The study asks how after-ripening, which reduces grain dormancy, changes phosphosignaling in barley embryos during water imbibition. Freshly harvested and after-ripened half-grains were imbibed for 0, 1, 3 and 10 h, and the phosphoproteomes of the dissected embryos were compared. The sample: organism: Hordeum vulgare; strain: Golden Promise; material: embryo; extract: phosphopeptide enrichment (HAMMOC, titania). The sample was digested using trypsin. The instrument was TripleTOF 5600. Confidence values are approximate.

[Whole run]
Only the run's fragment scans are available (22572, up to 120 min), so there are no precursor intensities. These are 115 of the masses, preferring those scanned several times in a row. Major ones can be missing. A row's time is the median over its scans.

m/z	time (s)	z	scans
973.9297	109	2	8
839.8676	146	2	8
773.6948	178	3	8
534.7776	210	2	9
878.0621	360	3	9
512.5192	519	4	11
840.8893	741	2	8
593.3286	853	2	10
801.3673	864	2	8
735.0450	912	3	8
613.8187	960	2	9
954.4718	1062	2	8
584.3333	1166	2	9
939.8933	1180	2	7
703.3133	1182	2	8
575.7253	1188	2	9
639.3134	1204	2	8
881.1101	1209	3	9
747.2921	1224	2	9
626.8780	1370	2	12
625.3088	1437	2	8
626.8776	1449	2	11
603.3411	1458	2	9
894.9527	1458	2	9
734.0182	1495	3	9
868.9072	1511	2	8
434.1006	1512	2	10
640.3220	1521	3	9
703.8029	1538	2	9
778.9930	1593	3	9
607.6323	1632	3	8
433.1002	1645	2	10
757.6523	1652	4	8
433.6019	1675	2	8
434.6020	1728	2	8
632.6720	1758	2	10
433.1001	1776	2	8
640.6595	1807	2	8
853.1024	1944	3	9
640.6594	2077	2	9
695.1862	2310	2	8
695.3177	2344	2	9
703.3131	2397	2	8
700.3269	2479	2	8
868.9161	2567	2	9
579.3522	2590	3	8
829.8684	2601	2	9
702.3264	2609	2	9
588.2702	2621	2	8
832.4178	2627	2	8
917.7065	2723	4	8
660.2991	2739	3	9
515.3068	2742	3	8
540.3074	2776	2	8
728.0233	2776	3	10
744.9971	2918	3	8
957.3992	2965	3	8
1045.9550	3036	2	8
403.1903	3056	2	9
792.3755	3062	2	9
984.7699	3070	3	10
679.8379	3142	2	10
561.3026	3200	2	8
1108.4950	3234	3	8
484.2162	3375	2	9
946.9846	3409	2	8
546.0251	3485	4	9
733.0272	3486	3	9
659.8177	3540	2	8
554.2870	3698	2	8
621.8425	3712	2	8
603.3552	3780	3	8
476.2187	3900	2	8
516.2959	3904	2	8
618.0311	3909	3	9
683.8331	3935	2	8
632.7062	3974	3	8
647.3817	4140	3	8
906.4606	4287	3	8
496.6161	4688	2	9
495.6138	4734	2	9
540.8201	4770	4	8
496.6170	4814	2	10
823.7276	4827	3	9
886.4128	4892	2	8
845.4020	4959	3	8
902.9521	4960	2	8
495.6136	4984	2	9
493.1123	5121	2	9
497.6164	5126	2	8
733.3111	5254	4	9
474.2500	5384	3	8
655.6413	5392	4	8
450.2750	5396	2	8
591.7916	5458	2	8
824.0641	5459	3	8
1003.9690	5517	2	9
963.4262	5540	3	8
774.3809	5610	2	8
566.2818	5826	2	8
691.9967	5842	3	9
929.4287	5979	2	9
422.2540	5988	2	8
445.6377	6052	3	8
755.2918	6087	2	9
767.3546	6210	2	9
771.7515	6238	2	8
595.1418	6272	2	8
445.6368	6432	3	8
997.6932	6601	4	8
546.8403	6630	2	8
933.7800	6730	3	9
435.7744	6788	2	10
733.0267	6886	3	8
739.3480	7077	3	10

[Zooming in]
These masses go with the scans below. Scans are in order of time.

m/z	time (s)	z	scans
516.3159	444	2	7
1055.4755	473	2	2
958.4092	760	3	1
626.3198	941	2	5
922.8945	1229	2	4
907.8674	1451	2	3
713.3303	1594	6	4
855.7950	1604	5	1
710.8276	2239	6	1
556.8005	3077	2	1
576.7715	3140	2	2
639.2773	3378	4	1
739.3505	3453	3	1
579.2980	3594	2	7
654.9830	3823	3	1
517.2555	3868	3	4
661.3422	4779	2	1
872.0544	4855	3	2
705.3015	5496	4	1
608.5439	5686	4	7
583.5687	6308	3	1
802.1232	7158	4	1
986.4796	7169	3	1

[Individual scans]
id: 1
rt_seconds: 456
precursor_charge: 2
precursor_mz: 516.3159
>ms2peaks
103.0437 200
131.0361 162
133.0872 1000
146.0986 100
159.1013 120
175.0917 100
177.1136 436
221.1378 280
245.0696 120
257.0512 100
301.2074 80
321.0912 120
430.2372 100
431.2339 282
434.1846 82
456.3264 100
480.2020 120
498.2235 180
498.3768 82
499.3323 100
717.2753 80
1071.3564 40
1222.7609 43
Possible sequences: unknown

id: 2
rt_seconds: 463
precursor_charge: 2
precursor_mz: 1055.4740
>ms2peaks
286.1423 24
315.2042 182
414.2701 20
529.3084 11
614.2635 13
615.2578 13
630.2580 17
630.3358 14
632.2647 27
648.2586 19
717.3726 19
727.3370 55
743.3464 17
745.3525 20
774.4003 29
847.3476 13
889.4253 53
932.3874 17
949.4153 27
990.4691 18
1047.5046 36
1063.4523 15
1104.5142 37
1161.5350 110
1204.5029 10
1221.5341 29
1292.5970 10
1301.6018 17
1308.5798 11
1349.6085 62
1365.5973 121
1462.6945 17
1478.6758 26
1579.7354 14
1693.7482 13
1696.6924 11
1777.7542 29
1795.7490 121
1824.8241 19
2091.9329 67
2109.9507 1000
Possible sequences: {"DAVMNTIGM(ox)GGGTN(deam)GSTDVPAK": 0.99}
Matched peaks: 2109.9507 precursor; 315.2042 y3; 1365.5973 y15; 1795.7490 b19; 1161.5350 y13; 727.3370 b7-H2O; 889.4253 y9; 1104.5142 y12; 1047.5046 y11; 1221.5341 b13; 1777.7542 b19-H2O; 774.4003 y8; 949.4153 b9; 632.2647 b6; 1478.6758 y16; 286.1423 b3; 414.2701 y4; 745.3525 b7; 717.3726 y7; 1824.8241 y19; 990.4691 y10; 1301.6018 y15-CH4SO; 932.3874 b9-NH3; 1063.4523 b11; 630.3358 y6; 1579.7354 y17; 614.2635 b6-H2O; 1693.7482 y18; 1696.6924 b18; 529.3084 y5; 1308.5798 y14; 1204.5029 b13-NH3

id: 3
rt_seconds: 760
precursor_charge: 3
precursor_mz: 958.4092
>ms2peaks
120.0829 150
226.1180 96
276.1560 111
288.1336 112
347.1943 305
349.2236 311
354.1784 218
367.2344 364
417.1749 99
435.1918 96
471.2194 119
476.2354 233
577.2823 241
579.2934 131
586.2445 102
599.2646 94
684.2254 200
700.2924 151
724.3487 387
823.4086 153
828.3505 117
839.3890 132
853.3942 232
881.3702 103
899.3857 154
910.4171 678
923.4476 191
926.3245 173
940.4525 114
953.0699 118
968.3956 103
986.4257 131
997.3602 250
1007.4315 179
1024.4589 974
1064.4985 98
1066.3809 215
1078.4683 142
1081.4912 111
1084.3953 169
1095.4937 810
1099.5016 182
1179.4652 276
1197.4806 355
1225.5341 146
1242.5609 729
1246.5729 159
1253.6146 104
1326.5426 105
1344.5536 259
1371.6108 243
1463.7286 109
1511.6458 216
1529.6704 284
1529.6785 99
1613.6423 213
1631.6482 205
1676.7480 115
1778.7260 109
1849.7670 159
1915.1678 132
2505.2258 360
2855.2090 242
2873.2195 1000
Possible sequences: {"SGSGS(ph)LDGGGAASLFGTEFANGEFTEAEK": 0.45, "SGS(ph)GSLDGGGAASLFGTEFANGEFTEAEK": 0.30, "S(ph)GSGSLDGGGAASLFGTEFANGEFTEAEK": 0.25}
Positional isomers that this scan does not fully resolve.
Matched peaks for the leading candidate: 2873.2195 precursor; 1024.4589 y9; 1095.4937 y10; 1242.5609 y11; 910.4171 y8; 724.3487 y6; 1197.4806 b14; 347.1943 y3; 1179.4652 b14-H2O; 1344.5536 b15; 997.3602 b12; 1371.6108 y12; 577.2823 y5; 476.2354 y4; 853.3942 y7; 1066.3809 b13-H2O; 1613.6423 b18-H2O; 1631.6482 b18; 684.2254 b7; 1099.5016 b14-H3PO4; 1007.4315 y9-NH3; 926.3245 b11; 1084.3953 b13; 1246.5729 b15-H3PO4; 1849.7670 b20; 899.3857 b12-H3PO4; 700.2924 b9-H3PO4; 120.0829 imm(F); 1225.5341 y11-NH3; 1078.4683 y10-NH3; 986.4257 b13-H3PO4; 471.2194 b6-H3PO4; 828.3505 b11-H3PO4; 1676.7480 y15; 276.1560 y2; 1778.7260 b19; 1326.5426 b15-H2O; 586.2445 b7-H3PO4; 1529.6785 y14

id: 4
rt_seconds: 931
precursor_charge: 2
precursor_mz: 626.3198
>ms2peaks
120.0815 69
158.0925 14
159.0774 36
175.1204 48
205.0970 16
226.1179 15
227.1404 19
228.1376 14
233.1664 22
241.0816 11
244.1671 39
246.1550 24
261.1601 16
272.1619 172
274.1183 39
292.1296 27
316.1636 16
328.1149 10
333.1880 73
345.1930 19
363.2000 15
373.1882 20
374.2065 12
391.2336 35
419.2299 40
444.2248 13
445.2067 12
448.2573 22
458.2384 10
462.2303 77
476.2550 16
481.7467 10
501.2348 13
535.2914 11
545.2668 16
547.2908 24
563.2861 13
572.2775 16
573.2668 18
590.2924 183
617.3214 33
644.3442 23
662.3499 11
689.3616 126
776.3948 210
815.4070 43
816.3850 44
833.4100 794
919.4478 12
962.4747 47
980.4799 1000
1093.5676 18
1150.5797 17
Possible sequences: {"TGIFGSVQESAR": 0.99}
Matched peaks: 980.4799 y9; 833.4100 y8; 776.3948 y7; 590.2924 y5; 272.1619 b3; 689.3616 y6; 462.2303 y4; 333.1880 y3; 120.0815 imm(F); 175.1204 y1; 962.4747 y9-H2O; 816.3850 y8-NH3; 815.4070 y8-H2O; 419.2299 b4; 244.1671 a3; 274.1183 int FGS-H2O; 159.0774 b2; 391.2336 a4; 617.3214 precursor-H2O^2+; 292.1296 int FGS; 547.2908 y10^2+; 246.1550 y2; 644.3442 b7-H2O; 233.1664 int IF-CO; 448.2573 a5; 1093.5676 y10; 573.2668 y5-NH3; 1150.5797 y11; 205.0970 int FG; 261.1601 int IF; 545.2668 b6-H2O; 572.2775 y5-H2O; 476.2550 b5; 316.1636 y3-NH3; 158.0925 y1-NH3; 444.2248 y4-H2O; 563.2861 b6; 919.4478 b9; 445.2067 y4-NH3; 535.2914 a6; 662.3499 b7; 458.2384 b5-H2O; 481.7467 y9-H2O^2+

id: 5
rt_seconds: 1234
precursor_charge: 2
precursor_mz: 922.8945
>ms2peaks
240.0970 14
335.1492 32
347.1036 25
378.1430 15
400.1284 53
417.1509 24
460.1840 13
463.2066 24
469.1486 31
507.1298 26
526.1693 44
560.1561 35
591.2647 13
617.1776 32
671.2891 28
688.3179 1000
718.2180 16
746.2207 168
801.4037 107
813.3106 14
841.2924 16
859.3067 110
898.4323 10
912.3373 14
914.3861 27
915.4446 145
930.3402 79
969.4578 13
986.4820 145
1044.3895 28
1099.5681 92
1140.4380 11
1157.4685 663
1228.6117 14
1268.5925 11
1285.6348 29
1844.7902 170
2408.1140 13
Possible sequences: {"(pyro)-QQC(cam)C(cam)GELANIPQQC(cam)R": 0.99}
Matched peaks: 688.3179 y5; 1157.4685 b10; 1844.7902 precursor; 746.2207 b6; 915.4446 y7; 986.4820 y8; 859.3067 b7; 801.4037 y6; 1099.5681 y9; 930.3402 b8; 400.1284 b3; 560.1561 b4; 335.1492 y2; 617.1776 b5; 1285.6348 y11; 1044.3895 b9; 671.2891 y5-NH3; 914.3861 precursor-NH3^2+; 507.1298 int C(cam)C(cam)GE; 347.1036 int C(cam)GE; 463.2066 y3; 417.1509 int QQC(cam); 841.2924 b7-H2O; 240.0970 b2; 912.3373 b8-H2O; 1228.6117 y10; 969.4578 y8-NH3; 591.2647 y4; 460.1840 int C(cam)GEL; 1268.5925 y11-NH3; 1140.4380 b10-NH3

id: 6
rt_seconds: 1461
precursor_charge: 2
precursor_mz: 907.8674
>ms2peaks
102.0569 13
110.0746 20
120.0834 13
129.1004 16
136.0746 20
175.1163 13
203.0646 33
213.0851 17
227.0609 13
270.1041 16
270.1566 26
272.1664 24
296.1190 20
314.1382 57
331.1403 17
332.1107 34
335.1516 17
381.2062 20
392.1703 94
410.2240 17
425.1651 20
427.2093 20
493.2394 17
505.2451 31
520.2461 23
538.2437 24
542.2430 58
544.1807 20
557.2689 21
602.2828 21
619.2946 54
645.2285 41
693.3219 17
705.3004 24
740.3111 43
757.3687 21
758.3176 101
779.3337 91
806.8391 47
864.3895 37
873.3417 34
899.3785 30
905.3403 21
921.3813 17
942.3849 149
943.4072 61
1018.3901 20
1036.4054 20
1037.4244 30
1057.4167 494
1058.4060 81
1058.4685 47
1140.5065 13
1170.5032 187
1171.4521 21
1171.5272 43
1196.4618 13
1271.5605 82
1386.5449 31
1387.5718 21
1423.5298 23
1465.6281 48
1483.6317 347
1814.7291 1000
Possible sequences: {"SDEPDTIDYC(cam)NLGC(cam)R": 0.99}
Matched peaks: 1814.7291 precursor; 1057.4167 y8; 1483.6317 y12; 1170.5032 y9; 942.3849 y7; 758.3176 b7; 392.1703 y3; 779.3337 y6; 1271.5605 y10; 542.2430 int PDTID; 619.2946 y5; 1465.6281 y12-H2O; 806.8391 y13^2+; 740.3111 b7-H2O; 645.2285 b6; 332.1107 b3; 873.3417 b8; 203.0646 b2; 505.2451 y4; 602.2828 y5-NH3; 1018.3901 b9-H2O; 136.0746 imm(Y); 544.1807 b5; 1036.4054 b9; 213.0851 int PD; 331.1403 int LGC(cam); 335.1516 y2; 1196.4618 b10; 175.1163 y1

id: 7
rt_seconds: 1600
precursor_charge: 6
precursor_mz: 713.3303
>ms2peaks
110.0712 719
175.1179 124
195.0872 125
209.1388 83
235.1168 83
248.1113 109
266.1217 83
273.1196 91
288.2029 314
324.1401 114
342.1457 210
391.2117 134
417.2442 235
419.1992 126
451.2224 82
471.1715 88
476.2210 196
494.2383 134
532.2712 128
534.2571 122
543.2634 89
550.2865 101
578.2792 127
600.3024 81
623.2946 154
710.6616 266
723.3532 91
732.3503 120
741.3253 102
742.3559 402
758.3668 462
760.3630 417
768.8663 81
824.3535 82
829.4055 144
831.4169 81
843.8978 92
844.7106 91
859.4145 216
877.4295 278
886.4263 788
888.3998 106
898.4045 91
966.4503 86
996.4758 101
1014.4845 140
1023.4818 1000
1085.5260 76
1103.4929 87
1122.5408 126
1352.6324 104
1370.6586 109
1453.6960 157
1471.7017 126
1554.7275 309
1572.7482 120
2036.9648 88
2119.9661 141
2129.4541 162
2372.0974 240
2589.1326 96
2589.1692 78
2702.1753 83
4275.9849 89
Possible sequences: {"EGLHGFHVHALGDTTNGC(cam)M(ox)STGPHFNPAGHVHGAPEDEIR": 0.99}
Matched peaks: 1023.4818 y9; 886.4263 y8; 110.0712 imm(H); 758.3668 y6; 760.3630 b7-H2O; 742.3559 y21^3+; 288.2029 y2; 1554.7275 b15-H2O; 877.4295 b8; 2372.0974 y22; 417.2442 y3; 859.4145 b8-H2O; 476.2210 b5-H2O; 1453.6960 b14-H2O; 623.2946 b6-H2O; 829.4055 y7; 1014.4845 b9; 494.2383 b5; 532.2712 y4; 419.1992 b4-H2O; 1122.5408 y10; 1471.7017 b14; 195.0872 int HG; 175.1179 y1; 534.2571 b10-H2O^2+; 1572.7482 b15; 1370.6586 b13; 1352.6324 b13-H2O; 996.4758 b9-H2O; 2589.1326 y24; 843.8978 b16^2+; 844.7106 y23^3+; 273.1196 int TNG; 543.2634 b10^2+; 471.1715 int PEDE; 2036.9648 y19; 266.1217 int AGH; 235.1168 int PH; 1085.5260 b10

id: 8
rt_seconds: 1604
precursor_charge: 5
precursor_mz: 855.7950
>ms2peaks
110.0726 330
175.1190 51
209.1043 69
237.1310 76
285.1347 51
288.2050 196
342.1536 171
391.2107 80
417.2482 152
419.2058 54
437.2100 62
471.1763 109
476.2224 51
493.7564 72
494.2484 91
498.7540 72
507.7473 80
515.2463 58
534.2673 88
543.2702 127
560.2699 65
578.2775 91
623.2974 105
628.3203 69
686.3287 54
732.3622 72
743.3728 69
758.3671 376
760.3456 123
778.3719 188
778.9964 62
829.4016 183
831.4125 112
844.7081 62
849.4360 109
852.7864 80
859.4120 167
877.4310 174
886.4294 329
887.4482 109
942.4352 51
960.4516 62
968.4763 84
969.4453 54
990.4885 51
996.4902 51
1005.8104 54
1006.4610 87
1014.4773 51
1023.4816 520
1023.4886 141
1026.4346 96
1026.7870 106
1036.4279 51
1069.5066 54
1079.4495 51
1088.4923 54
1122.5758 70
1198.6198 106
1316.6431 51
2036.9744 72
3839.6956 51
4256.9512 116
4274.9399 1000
Same neutral mass as scan 7, at another charge and at about the same time. Recurring here: scan 7's y2, y3, y6, y7, y8, y9, y19 and y23^3+.
Possible sequences: {"EGLHGFHVHALGDTTNGC(cam)M(ox)STGPHFNPAGHVHGAPEDEIR": 0.99}
Matched peaks: 4274.9399 precursor; 758.3671 y6; 110.0726 imm(H); 886.4294 y8; 288.2050 y2; 778.3719 b7; 829.4016 y7; 877.4310 b8; 342.1536 int HGF; 859.4120 b8-H2O; 417.2482 y3; 1023.4886 y9; 543.2702 b10^2+; 760.3456 b7-H2O; 849.4360 a8; 471.1763 int PEDE; 1198.6198 b11; 623.2974 b6-H2O; 1026.4346 y29^3+; 534.2673 b10-H2O^2+; 1006.4610 y9-NH3; 507.7473 b9^2+; 2036.9744 y19; 1122.5758 y10; 628.3203 b12^2+; 209.1043 int HA; 437.2100 b4; 844.7081 y23^3+; 515.2463 y4-NH3; 1069.5066 y20^2+; 419.2058 b4-H2O; 1014.4773 b9; 175.1190 y1; 285.1347 int FH; 476.2224 b5-H2O; 990.4885 y18^2+; 996.4902 b9-H2O; 1316.6431 y12

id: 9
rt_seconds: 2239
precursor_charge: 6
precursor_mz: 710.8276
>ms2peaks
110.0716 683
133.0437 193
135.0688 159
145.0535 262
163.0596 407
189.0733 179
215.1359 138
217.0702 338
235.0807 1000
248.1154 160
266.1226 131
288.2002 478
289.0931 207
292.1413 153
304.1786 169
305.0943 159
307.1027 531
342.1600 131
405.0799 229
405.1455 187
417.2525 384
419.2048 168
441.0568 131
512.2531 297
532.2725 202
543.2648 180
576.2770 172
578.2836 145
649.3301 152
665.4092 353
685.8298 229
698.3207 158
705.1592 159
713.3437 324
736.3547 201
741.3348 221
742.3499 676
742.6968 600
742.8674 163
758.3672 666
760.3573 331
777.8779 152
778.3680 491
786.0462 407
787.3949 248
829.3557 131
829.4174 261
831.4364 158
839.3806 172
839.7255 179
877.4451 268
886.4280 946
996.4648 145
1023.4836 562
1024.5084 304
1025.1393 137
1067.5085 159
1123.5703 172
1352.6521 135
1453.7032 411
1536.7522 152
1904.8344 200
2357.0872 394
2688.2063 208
Possible sequences: {"EGLHGFHVHALGDTTNGC(cam)MSTGPHFNPAGHVHGAPEDEIR as its M+1 isotope": 0.50, "EGLHGFHVHALGDTTN(deam)GC(cam)MSTGPHFNPAGHVHGAPEDEIR": 0.35}
Either deamidation, or the instrument picked a heavier isotope.
Matched peaks for the leading candidate: 886.4280 y8; 110.0716 imm(H); 742.3499 y21^3+; 758.3672 y6; 1023.4836 y9; 778.3680 b7; 288.2002 y2; 1453.7032 b14-H2O; 786.0462 y22^3+; 417.2525 y3; 760.3573 b7-H2O; 713.3437 y20^3+; 512.2531 y9^2+; 877.4451 b8; 829.4174 y7; 685.8298 b13^2+; 741.3348 y6-NH3; 532.2725 y4; 736.3547 b14^2+; 133.0437 imm(C(cam)); 543.2648 b10^2+; 839.3806 y23^3+; 419.2048 b4-H2O; 742.8674 y14^2+; 1067.5085 b10-H2O; 292.1413 int GPH; 777.8779 b15-H2O^2+; 996.4648 b9-H2O; 1352.6521 b13-H2O; 266.1226 int AGH

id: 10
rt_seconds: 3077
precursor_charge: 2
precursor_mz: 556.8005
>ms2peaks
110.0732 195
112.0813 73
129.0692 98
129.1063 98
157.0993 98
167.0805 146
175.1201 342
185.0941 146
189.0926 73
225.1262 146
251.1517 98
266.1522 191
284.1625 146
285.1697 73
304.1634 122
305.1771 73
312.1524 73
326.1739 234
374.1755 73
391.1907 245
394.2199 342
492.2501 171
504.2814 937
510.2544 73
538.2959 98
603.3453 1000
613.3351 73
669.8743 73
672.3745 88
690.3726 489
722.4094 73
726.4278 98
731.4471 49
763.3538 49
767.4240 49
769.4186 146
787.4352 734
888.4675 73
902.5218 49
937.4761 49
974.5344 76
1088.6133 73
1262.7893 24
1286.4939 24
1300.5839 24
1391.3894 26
Possible sequences: {"(pyro)-QITPSVLSER": 0.99}
Matched peaks: 603.3453 y5; 504.2814 y4; 787.4352 y7; 690.3726 y6; 175.1201 y1; 394.2199 y7^2+; 391.1907 y3; 326.1739 b3; 266.1522 int PSV-H2O; 492.2501 b5-H2O; 769.4186 y7-H2O; 167.0805 int PS-H2O; 185.0941 int PS; 225.1262 b2; 284.1625 int PSV; 304.1634 y2; 157.0993 int PS-CO; 672.3745 y6-H2O; 510.2544 b5; 722.4094 b7; 888.4675 y8

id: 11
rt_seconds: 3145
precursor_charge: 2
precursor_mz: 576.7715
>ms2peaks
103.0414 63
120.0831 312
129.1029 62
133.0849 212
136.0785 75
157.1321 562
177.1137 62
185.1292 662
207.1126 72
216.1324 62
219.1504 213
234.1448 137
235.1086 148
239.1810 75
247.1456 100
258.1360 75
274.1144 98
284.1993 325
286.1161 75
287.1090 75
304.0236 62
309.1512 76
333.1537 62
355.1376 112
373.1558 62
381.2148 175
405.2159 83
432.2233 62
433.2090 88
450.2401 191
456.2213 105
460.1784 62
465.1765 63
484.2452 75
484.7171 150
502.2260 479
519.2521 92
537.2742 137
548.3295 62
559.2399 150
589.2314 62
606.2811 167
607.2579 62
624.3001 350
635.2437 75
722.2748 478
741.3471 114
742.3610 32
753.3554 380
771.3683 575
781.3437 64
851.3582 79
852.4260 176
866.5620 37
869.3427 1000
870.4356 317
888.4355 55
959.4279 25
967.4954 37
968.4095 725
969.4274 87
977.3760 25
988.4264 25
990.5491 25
Possible sequences: {"ALVFSSS(ph)FSK": 0.85, "ALVFSS(ph)SFSK": 0.15}
Positional isomers that this scan does not fully resolve.
Matched peaks for the leading candidate: 869.3427 y7; 968.4095 y8; 185.1292 b2; 771.3683 y7-H3PO4; 157.1321 a2; 722.2748 y6; 624.3001 y6-H3PO4; 284.1993 b3; 870.4356 y8-H3PO4; 120.0831 imm(F); 219.1504 int VF-CO; 450.2401 y4-H3PO4; 381.2148 y3; 484.7171 y8^2+; 235.1086 int FS; 234.1448 y2; 537.2742 y5-H3PO4; 247.1456 int VF; 635.2437 y5; 207.1126 int FS-CO; 129.1029 y1-H2O; 216.1324 y2-H2O; 988.4264 b9-H2O

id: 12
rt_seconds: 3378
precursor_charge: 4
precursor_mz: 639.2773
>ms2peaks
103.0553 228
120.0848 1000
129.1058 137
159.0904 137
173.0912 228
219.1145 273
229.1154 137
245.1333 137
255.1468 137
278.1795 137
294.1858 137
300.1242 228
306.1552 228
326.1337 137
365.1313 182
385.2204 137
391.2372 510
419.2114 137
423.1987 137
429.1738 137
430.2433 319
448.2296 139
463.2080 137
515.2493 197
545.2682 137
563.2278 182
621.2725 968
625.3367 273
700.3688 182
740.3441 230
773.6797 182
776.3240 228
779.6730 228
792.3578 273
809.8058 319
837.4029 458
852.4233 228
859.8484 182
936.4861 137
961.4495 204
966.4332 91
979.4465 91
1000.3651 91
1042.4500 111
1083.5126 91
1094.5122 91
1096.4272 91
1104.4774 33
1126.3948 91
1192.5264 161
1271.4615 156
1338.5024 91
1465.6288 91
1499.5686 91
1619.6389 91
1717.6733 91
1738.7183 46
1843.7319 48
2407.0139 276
Possible sequences: {"FAEDC(cam)DDHDRVEEVPDSFPFK": 0.90}
Matched peaks: 391.2372 y3; 837.4029 y7; 809.8058 b13^2+; 2407.0139 y20; 219.1145 b2; 625.3367 y5; 294.1858 y2; 385.2204 int RVE; 419.2114 y7^2+; 936.4861 y8; 966.4332 y16^2+; 1000.3651 b17-NH3^2+; 1717.6733 b14

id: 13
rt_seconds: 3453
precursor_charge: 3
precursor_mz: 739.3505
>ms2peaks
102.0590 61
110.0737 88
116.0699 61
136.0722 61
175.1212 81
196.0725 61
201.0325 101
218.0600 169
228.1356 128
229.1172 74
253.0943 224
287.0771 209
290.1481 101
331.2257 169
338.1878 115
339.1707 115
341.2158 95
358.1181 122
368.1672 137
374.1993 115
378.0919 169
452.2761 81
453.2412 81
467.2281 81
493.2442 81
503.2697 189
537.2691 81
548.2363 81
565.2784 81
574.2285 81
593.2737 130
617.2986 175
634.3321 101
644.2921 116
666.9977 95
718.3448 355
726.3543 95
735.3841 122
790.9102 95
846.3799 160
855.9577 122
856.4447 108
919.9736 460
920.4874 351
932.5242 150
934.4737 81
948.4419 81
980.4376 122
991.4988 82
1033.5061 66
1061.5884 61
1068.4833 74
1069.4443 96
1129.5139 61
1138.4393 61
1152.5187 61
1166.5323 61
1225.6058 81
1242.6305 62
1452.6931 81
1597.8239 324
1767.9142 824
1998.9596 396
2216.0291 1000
Possible sequences: {"GC(cam)C(cam)AGIQNLLAEANNSPDRR": 0.99}
Matched peaks: 1767.9142 y16; 919.9736 y17^2+; 1998.9596 y18; 1597.8239 y14; 218.0600 b2; 331.2257 y2; 378.0919 b3; 735.3841 y13^2+; 855.9577 y15^2+; 726.3543 y6-H2O; 790.9102 y14-NH3^2+; 991.4988 y18-NH3^2+; 175.1212 y1; 565.2784 y10^2+; 1225.6058 y11-NH3; 1452.6931 y13-NH3; 1242.6305 y11; 1129.5139 y10

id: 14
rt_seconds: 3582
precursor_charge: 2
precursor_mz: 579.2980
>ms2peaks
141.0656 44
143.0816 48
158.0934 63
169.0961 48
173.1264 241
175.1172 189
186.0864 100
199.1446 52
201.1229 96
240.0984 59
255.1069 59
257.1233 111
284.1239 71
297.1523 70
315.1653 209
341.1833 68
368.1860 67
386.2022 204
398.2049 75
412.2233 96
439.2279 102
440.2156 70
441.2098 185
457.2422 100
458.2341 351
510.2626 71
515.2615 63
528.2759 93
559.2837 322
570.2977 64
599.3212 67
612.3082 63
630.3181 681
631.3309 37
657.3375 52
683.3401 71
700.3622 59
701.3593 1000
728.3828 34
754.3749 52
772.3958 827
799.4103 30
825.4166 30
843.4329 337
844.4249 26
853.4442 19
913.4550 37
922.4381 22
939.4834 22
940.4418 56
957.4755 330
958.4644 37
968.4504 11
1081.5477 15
Possible sequences: {"SLNAAAATPADR": 0.99}
Matched peaks: 701.3593 y7; 772.3958 y8; 630.3181 y6; 458.2341 y4; 843.4329 y9; 957.4755 y10; 559.2837 y5; 173.1264 a2; 315.1653 b3; 386.2022 b4; 175.1172 y1; 441.2098 y4-NH3; 257.1233 int NAA; 439.2279 b5-H2O; 186.0864 int NA; 457.2422 b5; 201.1229 b2; 528.2759 b6; 683.3401 b8-NH3; 284.1239 int PAD; 510.2626 b6-H2O; 297.1523 b3-H2O; 440.2156 b5-NH3; 341.1833 int AATP; 368.1860 b4-H2O; 599.3212 b7; 570.2977 precursor-H2O^2+; 158.0934 y1-NH3; 612.3082 y6-H2O; 700.3622 b8; 940.4418 y10-NH3; 754.3749 y8-H2O; 143.0816 int AA; 169.0961 int PA; 825.4166 y9-H2O

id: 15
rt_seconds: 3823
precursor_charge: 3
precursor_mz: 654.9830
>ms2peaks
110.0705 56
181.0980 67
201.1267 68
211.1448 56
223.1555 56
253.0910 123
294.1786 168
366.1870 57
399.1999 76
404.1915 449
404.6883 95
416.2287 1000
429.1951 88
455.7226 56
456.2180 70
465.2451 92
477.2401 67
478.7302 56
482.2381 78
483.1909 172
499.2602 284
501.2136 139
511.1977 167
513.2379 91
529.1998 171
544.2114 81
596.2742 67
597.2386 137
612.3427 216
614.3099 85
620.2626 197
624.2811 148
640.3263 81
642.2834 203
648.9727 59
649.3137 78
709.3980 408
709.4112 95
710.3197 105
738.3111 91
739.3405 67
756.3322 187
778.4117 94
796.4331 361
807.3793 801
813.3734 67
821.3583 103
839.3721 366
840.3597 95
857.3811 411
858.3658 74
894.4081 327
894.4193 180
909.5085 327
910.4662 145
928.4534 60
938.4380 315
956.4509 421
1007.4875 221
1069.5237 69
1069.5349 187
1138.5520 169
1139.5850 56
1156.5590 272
Possible sequences: {"EFDHINTVLSPIT(ph)PGSR": 0.99}
Matched peaks: 416.2287 y4; 807.3793 y7; 404.1915 y7^2+; 956.4509 b8; 857.3811 b7; 709.3980 y7-H3PO4; 839.3721 b7-H2O; 796.4331 y8-H3PO4; 894.4081 y8; 909.5085 y9-H3PO4; 938.4380 b8-H2O; 499.2602 y5-H3PO4; 1156.5590 b10; 1007.4875 y9; 612.3427 y6-H3PO4; 642.2834 b5; 756.3322 b6; 1069.5349 b9; 529.1998 b4; 1138.5520 b10-H2O; 511.1977 b4-H2O; 624.2811 b5-H2O; 597.2386 y5; 253.0910 int DH; 710.3197 y6; 840.3597 b7-NH3; 738.3111 b6-H2O; 429.1951 b7^2+; 649.3137 precursor-NH3^3+; 399.1999 y4-NH3; 928.4534 a8; 648.9727 precursor-H2O^3+; 110.0705 imm(H); 211.1448 int PI; 478.7302 b8^2+

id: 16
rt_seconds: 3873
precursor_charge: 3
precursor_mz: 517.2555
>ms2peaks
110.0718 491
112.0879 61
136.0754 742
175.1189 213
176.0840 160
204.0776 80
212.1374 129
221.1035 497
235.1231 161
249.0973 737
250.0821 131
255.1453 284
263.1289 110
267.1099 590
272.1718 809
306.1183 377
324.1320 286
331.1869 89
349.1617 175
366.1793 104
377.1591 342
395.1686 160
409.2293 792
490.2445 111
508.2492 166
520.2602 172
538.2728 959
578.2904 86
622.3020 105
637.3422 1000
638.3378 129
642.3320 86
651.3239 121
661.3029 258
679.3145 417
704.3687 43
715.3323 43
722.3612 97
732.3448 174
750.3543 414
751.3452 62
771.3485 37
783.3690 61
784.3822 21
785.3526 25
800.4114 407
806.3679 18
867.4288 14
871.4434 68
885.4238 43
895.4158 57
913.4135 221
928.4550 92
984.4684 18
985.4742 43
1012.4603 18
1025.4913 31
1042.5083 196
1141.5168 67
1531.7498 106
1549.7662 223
Possible sequences: {"EHGALGGGAYVEHPR": 0.99}
Matched peaks: 637.3422 y5; 538.2728 y4; 272.1718 y2; 409.2293 y3; 136.0754 imm(Y); 249.0973 b2-H2O; 267.1099 b2; 110.0718 imm(H); 679.3145 b8; 750.3543 b9; 800.4114 y6; 306.1183 b3-H2O; 377.1591 b4-H2O; 324.1320 b3; 255.1453 y2-NH3; 661.3029 b8-H2O; 913.4135 b10; 175.1189 y1; 1042.5083 y10; 732.3448 b9-H2O; 520.2602 y4-H2O; 508.2492 b5; 395.1686 b4; 651.3239 a8; 490.2445 b5-H2O; 622.3020 b7; 366.1793 int VEH; 722.3612 a9; 928.4550 y8; 578.2904 y11^2+; 642.3320 y13^2+; 871.4434 y7; 1141.5168 b12; 112.0879 imm(R-NH3); 783.3690 y6-NH3; 895.4158 b10-H2O; 985.4742 y9; 885.4238 a10; 1025.4913 y10-NH3

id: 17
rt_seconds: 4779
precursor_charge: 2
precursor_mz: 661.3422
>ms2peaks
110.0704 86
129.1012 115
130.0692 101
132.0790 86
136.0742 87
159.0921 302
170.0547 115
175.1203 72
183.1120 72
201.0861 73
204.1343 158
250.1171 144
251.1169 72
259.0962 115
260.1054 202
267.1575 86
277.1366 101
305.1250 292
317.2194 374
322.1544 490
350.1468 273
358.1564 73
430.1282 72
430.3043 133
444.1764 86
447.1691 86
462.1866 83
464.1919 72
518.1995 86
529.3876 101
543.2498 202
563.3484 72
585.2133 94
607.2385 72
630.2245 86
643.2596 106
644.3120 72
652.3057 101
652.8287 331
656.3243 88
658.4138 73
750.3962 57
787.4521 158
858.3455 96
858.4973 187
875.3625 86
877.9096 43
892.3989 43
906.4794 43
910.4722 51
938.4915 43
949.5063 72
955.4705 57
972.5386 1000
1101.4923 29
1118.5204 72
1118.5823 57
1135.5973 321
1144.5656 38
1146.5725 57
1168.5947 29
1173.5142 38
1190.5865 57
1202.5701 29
Possible sequences: {"WYNAEEVILGK": 0.99}
Matched peaks: 972.5386 y9; 322.1544 a2; 317.2194 y3; 652.8287 precursor-NH3^2+; 1135.5973 y10; 159.0921 imm(W); 350.1468 b2; 858.4973 y8; 787.4521 y7; 204.1343 y2; 430.3043 y4; 129.1012 y1-H2O; 136.0742 imm(Y); 444.1764 int NAEE; 447.1691 b3-NH3; 518.1995 b4-NH3; 875.3625 b7-NH3; 201.0861 int AE; 658.4138 y6; 464.1919 b3; 1118.5823 y10-NH3; 892.3989 b7

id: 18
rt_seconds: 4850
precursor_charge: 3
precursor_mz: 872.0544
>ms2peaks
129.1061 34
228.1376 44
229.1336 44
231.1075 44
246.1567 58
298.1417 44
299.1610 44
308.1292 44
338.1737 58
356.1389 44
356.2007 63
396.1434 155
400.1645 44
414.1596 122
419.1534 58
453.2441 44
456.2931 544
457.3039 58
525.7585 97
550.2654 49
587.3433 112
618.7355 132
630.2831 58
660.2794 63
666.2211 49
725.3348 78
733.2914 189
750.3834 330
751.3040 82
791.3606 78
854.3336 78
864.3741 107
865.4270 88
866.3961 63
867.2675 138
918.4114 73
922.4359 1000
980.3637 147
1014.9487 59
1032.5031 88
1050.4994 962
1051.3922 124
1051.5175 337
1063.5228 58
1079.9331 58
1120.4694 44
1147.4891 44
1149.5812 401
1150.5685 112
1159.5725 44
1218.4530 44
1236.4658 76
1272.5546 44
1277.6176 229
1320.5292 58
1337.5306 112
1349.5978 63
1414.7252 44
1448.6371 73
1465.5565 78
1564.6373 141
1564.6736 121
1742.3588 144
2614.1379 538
Possible sequences: {"AGDST(ph)PEELANATQVQGDYMPIAR": 0.65, "AGDS(ph)TPEELANATQVQGDYMPIAR": 0.30}
Positional isomers that this scan does not fully resolve.
Matched peaks for the leading candidate: 922.4359 y8; 1050.4994 y9; 456.2931 y4; 2614.1379 precursor; 1149.5812 y10; 750.3834 y6; 1277.6176 y11; 980.3637 b9; 1564.6373 b15; 867.2675 b8; 1051.3922 b10; 414.1596 b5-H3PO4; 587.3433 y5; 1337.5306 b13; 525.7585 y9^2+; 865.4270 y7; 1032.5031 y9-H2O; 1465.5565 b14; 1236.4658 b12; 866.3961 precursor-NH3^3+; 246.1567 y2; 229.1336 y2-NH3; 1218.4530 b12-H2O

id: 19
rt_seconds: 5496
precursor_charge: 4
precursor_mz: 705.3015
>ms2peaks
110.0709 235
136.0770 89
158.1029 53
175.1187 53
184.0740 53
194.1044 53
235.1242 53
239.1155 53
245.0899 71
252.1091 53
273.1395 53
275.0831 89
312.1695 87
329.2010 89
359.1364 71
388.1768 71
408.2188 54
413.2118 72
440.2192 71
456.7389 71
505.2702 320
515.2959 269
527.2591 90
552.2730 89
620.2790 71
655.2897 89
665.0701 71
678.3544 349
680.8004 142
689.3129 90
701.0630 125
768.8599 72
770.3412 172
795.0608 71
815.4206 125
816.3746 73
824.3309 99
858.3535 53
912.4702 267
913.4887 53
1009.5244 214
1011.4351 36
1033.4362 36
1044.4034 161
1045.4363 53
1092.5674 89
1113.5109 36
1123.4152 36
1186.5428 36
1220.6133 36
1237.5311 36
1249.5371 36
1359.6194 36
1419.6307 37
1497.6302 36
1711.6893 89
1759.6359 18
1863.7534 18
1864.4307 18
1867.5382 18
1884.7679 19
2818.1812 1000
Possible sequences: {"NC(cam)DQSRPADHTAM(ox)QT(ph)PPHYSVPGR": 0.85}
Matched peaks: 2818.1812 precursor; 678.3544 y6; 505.2702 y9^2+; 515.2959 y5; 912.4702 y8; 110.0709 imm(H); 1009.5244 y9; 1044.4034 b9; 680.8004 precursor-H3PO4^4+; 815.4206 y7; 1092.5674 y10-H3PO4; 136.0770 imm(Y); 275.0831 b2; 1711.6893 b15-H3PO4; 312.1695 y3-NH3; 456.7389 y8^2+; 408.2188 y7^2+; 175.1187 y1; 239.1155 int HT; 858.3535 b7; 1220.6133 y11-H3PO4

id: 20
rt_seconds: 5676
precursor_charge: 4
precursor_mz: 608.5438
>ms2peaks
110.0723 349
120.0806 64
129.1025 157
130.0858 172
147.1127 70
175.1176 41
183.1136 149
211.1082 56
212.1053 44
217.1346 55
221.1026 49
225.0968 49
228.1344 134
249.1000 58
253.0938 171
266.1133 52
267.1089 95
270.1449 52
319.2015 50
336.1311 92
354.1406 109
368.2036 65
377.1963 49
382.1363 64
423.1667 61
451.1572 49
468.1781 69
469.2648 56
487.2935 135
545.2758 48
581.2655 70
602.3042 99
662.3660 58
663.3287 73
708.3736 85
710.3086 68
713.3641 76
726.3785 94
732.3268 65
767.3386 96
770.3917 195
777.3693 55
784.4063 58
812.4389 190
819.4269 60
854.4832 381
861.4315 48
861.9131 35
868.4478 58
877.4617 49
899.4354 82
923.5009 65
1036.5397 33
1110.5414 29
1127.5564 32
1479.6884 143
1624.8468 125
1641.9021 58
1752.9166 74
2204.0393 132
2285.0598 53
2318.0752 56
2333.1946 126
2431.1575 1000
Possible sequences: {"LNTDHEGPFGSRVS(ph)PNRPATAK": 0.90, "LNTDHEGPFGS(ph)RVSPNRPATAK": 0.10}
Positional isomers that this scan does not fully resolve.
Matched peaks for the leading candidate: 2431.1575 precursor; 854.4832 y8; 110.0723 imm(H); 812.4389 y16-H3PO4^2+; 130.0858 y1-NH3; 129.1025 y1-H2O; 1479.6884 b14-H3PO4; 487.2935 y5; 228.1344 b2; 2204.0393 y20; 354.1406 int TDH; 767.3386 b7; 336.1311 int TDH-H2O; 1752.9166 y17-H3PO4; 663.3287 y18^3+; 147.1127 y1; 581.2655 b5; 710.3086 b6; 368.2036 int PNR; 923.5009 y9-H3PO4; 120.0806 imm(F); 382.1363 int DHE; 784.4063 y14^2+; 2318.0752 y21; 211.1082 b2-NH3; 2285.0598 b21; 270.1449 int PAT; 319.2015 y3; 861.4315 y16^2+; 1110.5414 y21-H3PO4^2+

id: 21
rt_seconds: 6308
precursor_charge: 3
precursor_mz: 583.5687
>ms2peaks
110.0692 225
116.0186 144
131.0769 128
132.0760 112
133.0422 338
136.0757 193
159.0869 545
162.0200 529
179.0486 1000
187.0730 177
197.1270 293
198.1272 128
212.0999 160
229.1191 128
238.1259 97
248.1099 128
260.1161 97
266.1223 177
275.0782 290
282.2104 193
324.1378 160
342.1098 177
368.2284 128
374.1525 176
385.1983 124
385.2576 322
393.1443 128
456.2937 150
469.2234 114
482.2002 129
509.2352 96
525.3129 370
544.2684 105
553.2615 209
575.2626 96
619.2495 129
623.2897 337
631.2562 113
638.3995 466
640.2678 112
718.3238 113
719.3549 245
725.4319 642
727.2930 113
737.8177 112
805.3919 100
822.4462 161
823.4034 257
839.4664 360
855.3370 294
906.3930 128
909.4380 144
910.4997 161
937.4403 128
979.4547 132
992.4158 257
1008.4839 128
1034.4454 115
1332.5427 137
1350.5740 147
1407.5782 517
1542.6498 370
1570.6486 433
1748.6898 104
Possible sequences: {"NC(cam)VSEHGAHWTAGYC(cam)": 0.99}
Matched peaks: 179.0486 y1; 1407.5782 b13; 1570.6486 b14; 1542.6498 a14; 133.0422 imm(C(cam)); 855.3370 b8; 275.0782 b2; 992.4158 b9; 110.0692 imm(H); 136.0757 imm(Y); 342.1098 y2; 374.1525 b3; 1350.5740 b12; 1332.5427 b12-H2O; 631.2562 b11-H2O^2+; 727.2930 b6; 640.2678 b11^2+; 737.8177 y13^2+; 1748.6898 precursor

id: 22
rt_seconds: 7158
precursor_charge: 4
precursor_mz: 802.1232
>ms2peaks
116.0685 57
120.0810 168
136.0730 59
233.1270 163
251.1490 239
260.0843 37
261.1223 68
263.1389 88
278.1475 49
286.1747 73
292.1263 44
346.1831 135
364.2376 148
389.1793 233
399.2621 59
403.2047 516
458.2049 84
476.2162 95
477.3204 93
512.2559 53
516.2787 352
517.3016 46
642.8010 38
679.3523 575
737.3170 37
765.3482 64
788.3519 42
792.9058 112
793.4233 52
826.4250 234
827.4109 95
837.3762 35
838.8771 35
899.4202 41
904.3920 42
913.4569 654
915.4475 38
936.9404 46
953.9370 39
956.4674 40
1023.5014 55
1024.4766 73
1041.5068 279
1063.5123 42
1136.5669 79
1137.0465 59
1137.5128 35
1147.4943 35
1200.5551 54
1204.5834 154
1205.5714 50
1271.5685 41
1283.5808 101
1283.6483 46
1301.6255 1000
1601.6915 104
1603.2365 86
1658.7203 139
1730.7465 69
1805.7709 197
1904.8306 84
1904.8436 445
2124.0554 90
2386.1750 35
Possible sequences: {"LHIIC(gsh)SIDASDGAGFVPYQSFYLGGGGR": 0.85}
Matched peaks: 1301.6255 y12; 913.4569 y9; 679.3523 y7; 403.2047 y5; 1904.8436 b16; 516.2787 y6; 1041.5068 y10; 251.1490 b2; 826.4250 y8; 389.1793 int PYQ; 1805.7709 b15; 120.0810 imm(F); 233.1270 int PY-CO; 1204.5834 y11; 364.2376 b3; 1658.7203 b14; 346.1831 y4; 1601.6915 b13; 476.2162 int PYQS; 477.3204 b4; 1603.2365 precursor^2+; 1024.4766 y10-NH3; 261.1223 int PY; 136.0730 imm(Y); 1023.5014 y10-H2O; 1200.5551 b8; 512.2559 y10-H2O^2+; 292.1263 int YQ; 1271.5685 b9; 915.4475 y18-H2O^2+; 642.8010 y12-NH3^2+; 737.3170 b11^2+

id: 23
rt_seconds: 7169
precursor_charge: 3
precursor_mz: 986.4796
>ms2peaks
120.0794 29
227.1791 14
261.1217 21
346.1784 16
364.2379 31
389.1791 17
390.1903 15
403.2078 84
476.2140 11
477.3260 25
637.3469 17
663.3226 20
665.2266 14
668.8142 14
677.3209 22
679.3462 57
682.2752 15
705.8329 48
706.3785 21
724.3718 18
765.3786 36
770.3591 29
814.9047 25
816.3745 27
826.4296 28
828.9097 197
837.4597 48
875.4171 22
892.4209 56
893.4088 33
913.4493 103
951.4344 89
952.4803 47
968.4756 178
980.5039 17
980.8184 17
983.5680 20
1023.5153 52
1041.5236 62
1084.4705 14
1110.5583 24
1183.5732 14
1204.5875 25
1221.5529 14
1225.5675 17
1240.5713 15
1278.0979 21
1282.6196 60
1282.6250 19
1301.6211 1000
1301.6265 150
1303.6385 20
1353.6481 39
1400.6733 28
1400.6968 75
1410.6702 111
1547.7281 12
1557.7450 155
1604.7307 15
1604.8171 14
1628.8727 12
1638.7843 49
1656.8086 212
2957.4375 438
Compared with scan 22, the neutral mass is about 248.05 Da lighter. Shared peaks include scan 22's y4, y5, y7, y8, y9, y10, y11 and y12. Moved by the same mass: that scan's b9 to 1023.5153, b13 to 1353.6481, b14 to 1410.6702, b15 to 1557.7450, b16 to 1656.8086.
Possible sequences: {"LHIIC(cam)SIDASDGAGFVPYQSFYLGGGGR": 0.99}
Matched peaks: 2957.4375 precursor; 1656.8086 b16; 828.9097 b16^2+; 1557.7450 b15; 1301.6265 y12; 1410.6702 b14; 913.4493 y9; 403.2078 y5; 1400.6968 y13; 1041.5236 y10; 1282.6196 b12; 679.3462 y7; 1023.5153 b9; 1638.7843 b16-H2O; 705.8329 b14^2+; 837.4597 b7; 952.4803 b8; 1353.6481 b13; 765.3786 y14-H2O^2+; 364.2379 b3; 770.3591 b15-H2O^2+; 120.0794 imm(F); 826.4296 y8; 477.3260 b4; 1204.5875 y11; 1110.5583 b10; 677.3209 b13^2+; 261.1217 int PY; 706.3785 b6-H2O; 1278.0979 b23^2+; 724.3718 b6; 389.1791 int PYQ; 980.8184 precursor-NH3^3+; 637.3469 b5; 1225.5675 b11; 346.1784 y4; 1221.5529 b22^2+; 1604.8171 y15; 476.2140 int PYQS

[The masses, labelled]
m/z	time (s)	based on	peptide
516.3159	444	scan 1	unknown
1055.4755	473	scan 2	DAVMNTIGM(ox)GGGTN(deam)GSTDVPAK
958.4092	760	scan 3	SGSGS(ph)LDGGGAASLFGTEFANGEFTEAEK (site uncertain)
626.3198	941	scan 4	TGIFGSVQESAR
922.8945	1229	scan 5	(pyro)-QQC(cam)C(cam)GELANIPQQC(cam)R
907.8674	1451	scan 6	SDEPDTIDYC(cam)NLGC(cam)R
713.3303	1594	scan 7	EGLHGFHVHALGDTTNGC(cam)M(ox)STGPHFNPAGHVHGAPEDEIR
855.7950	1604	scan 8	EGLHGFHVHALGDTTNGC(cam)M(ox)STGPHFNPAGHVHGAPEDEIR
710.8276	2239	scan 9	EGLHGFHVHALGDTTNGC(cam)MSTGPHFNPAGHVHGAPEDEIR as its M+1 isotope (uncertain)
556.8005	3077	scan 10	(pyro)-QITPSVLSER
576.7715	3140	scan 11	ALVFSSS(ph)FSK (site uncertain)
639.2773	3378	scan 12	FAEDC(cam)DDHDRVEEVPDSFPFK
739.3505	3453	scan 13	GC(cam)C(cam)AGIQNLLAEANNSPDRR
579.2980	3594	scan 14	SLNAAAATPADR
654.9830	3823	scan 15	EFDHINTVLSPIT(ph)PGSR
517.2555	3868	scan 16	EHGALGGGAYVEHPR
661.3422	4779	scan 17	WYNAEEVILGK
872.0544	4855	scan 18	AGDST(ph)PEELANATQVQGDYMPIAR (site uncertain)
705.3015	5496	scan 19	NC(cam)DQSRPADHTAM(ox)QT(ph)PPHYSVPGR
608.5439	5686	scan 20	LNTDHEGPFGSRVS(ph)PNRPATAK (site uncertain)
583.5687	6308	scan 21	NC(cam)VSEHGAHWTAGYC(cam)
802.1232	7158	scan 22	LHIIC(gsh)SIDASDGAGFVPYQSFYLGGGGR
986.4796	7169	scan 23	LHIIC(cam)SIDASDGAGFVPYQSFYLGGGGR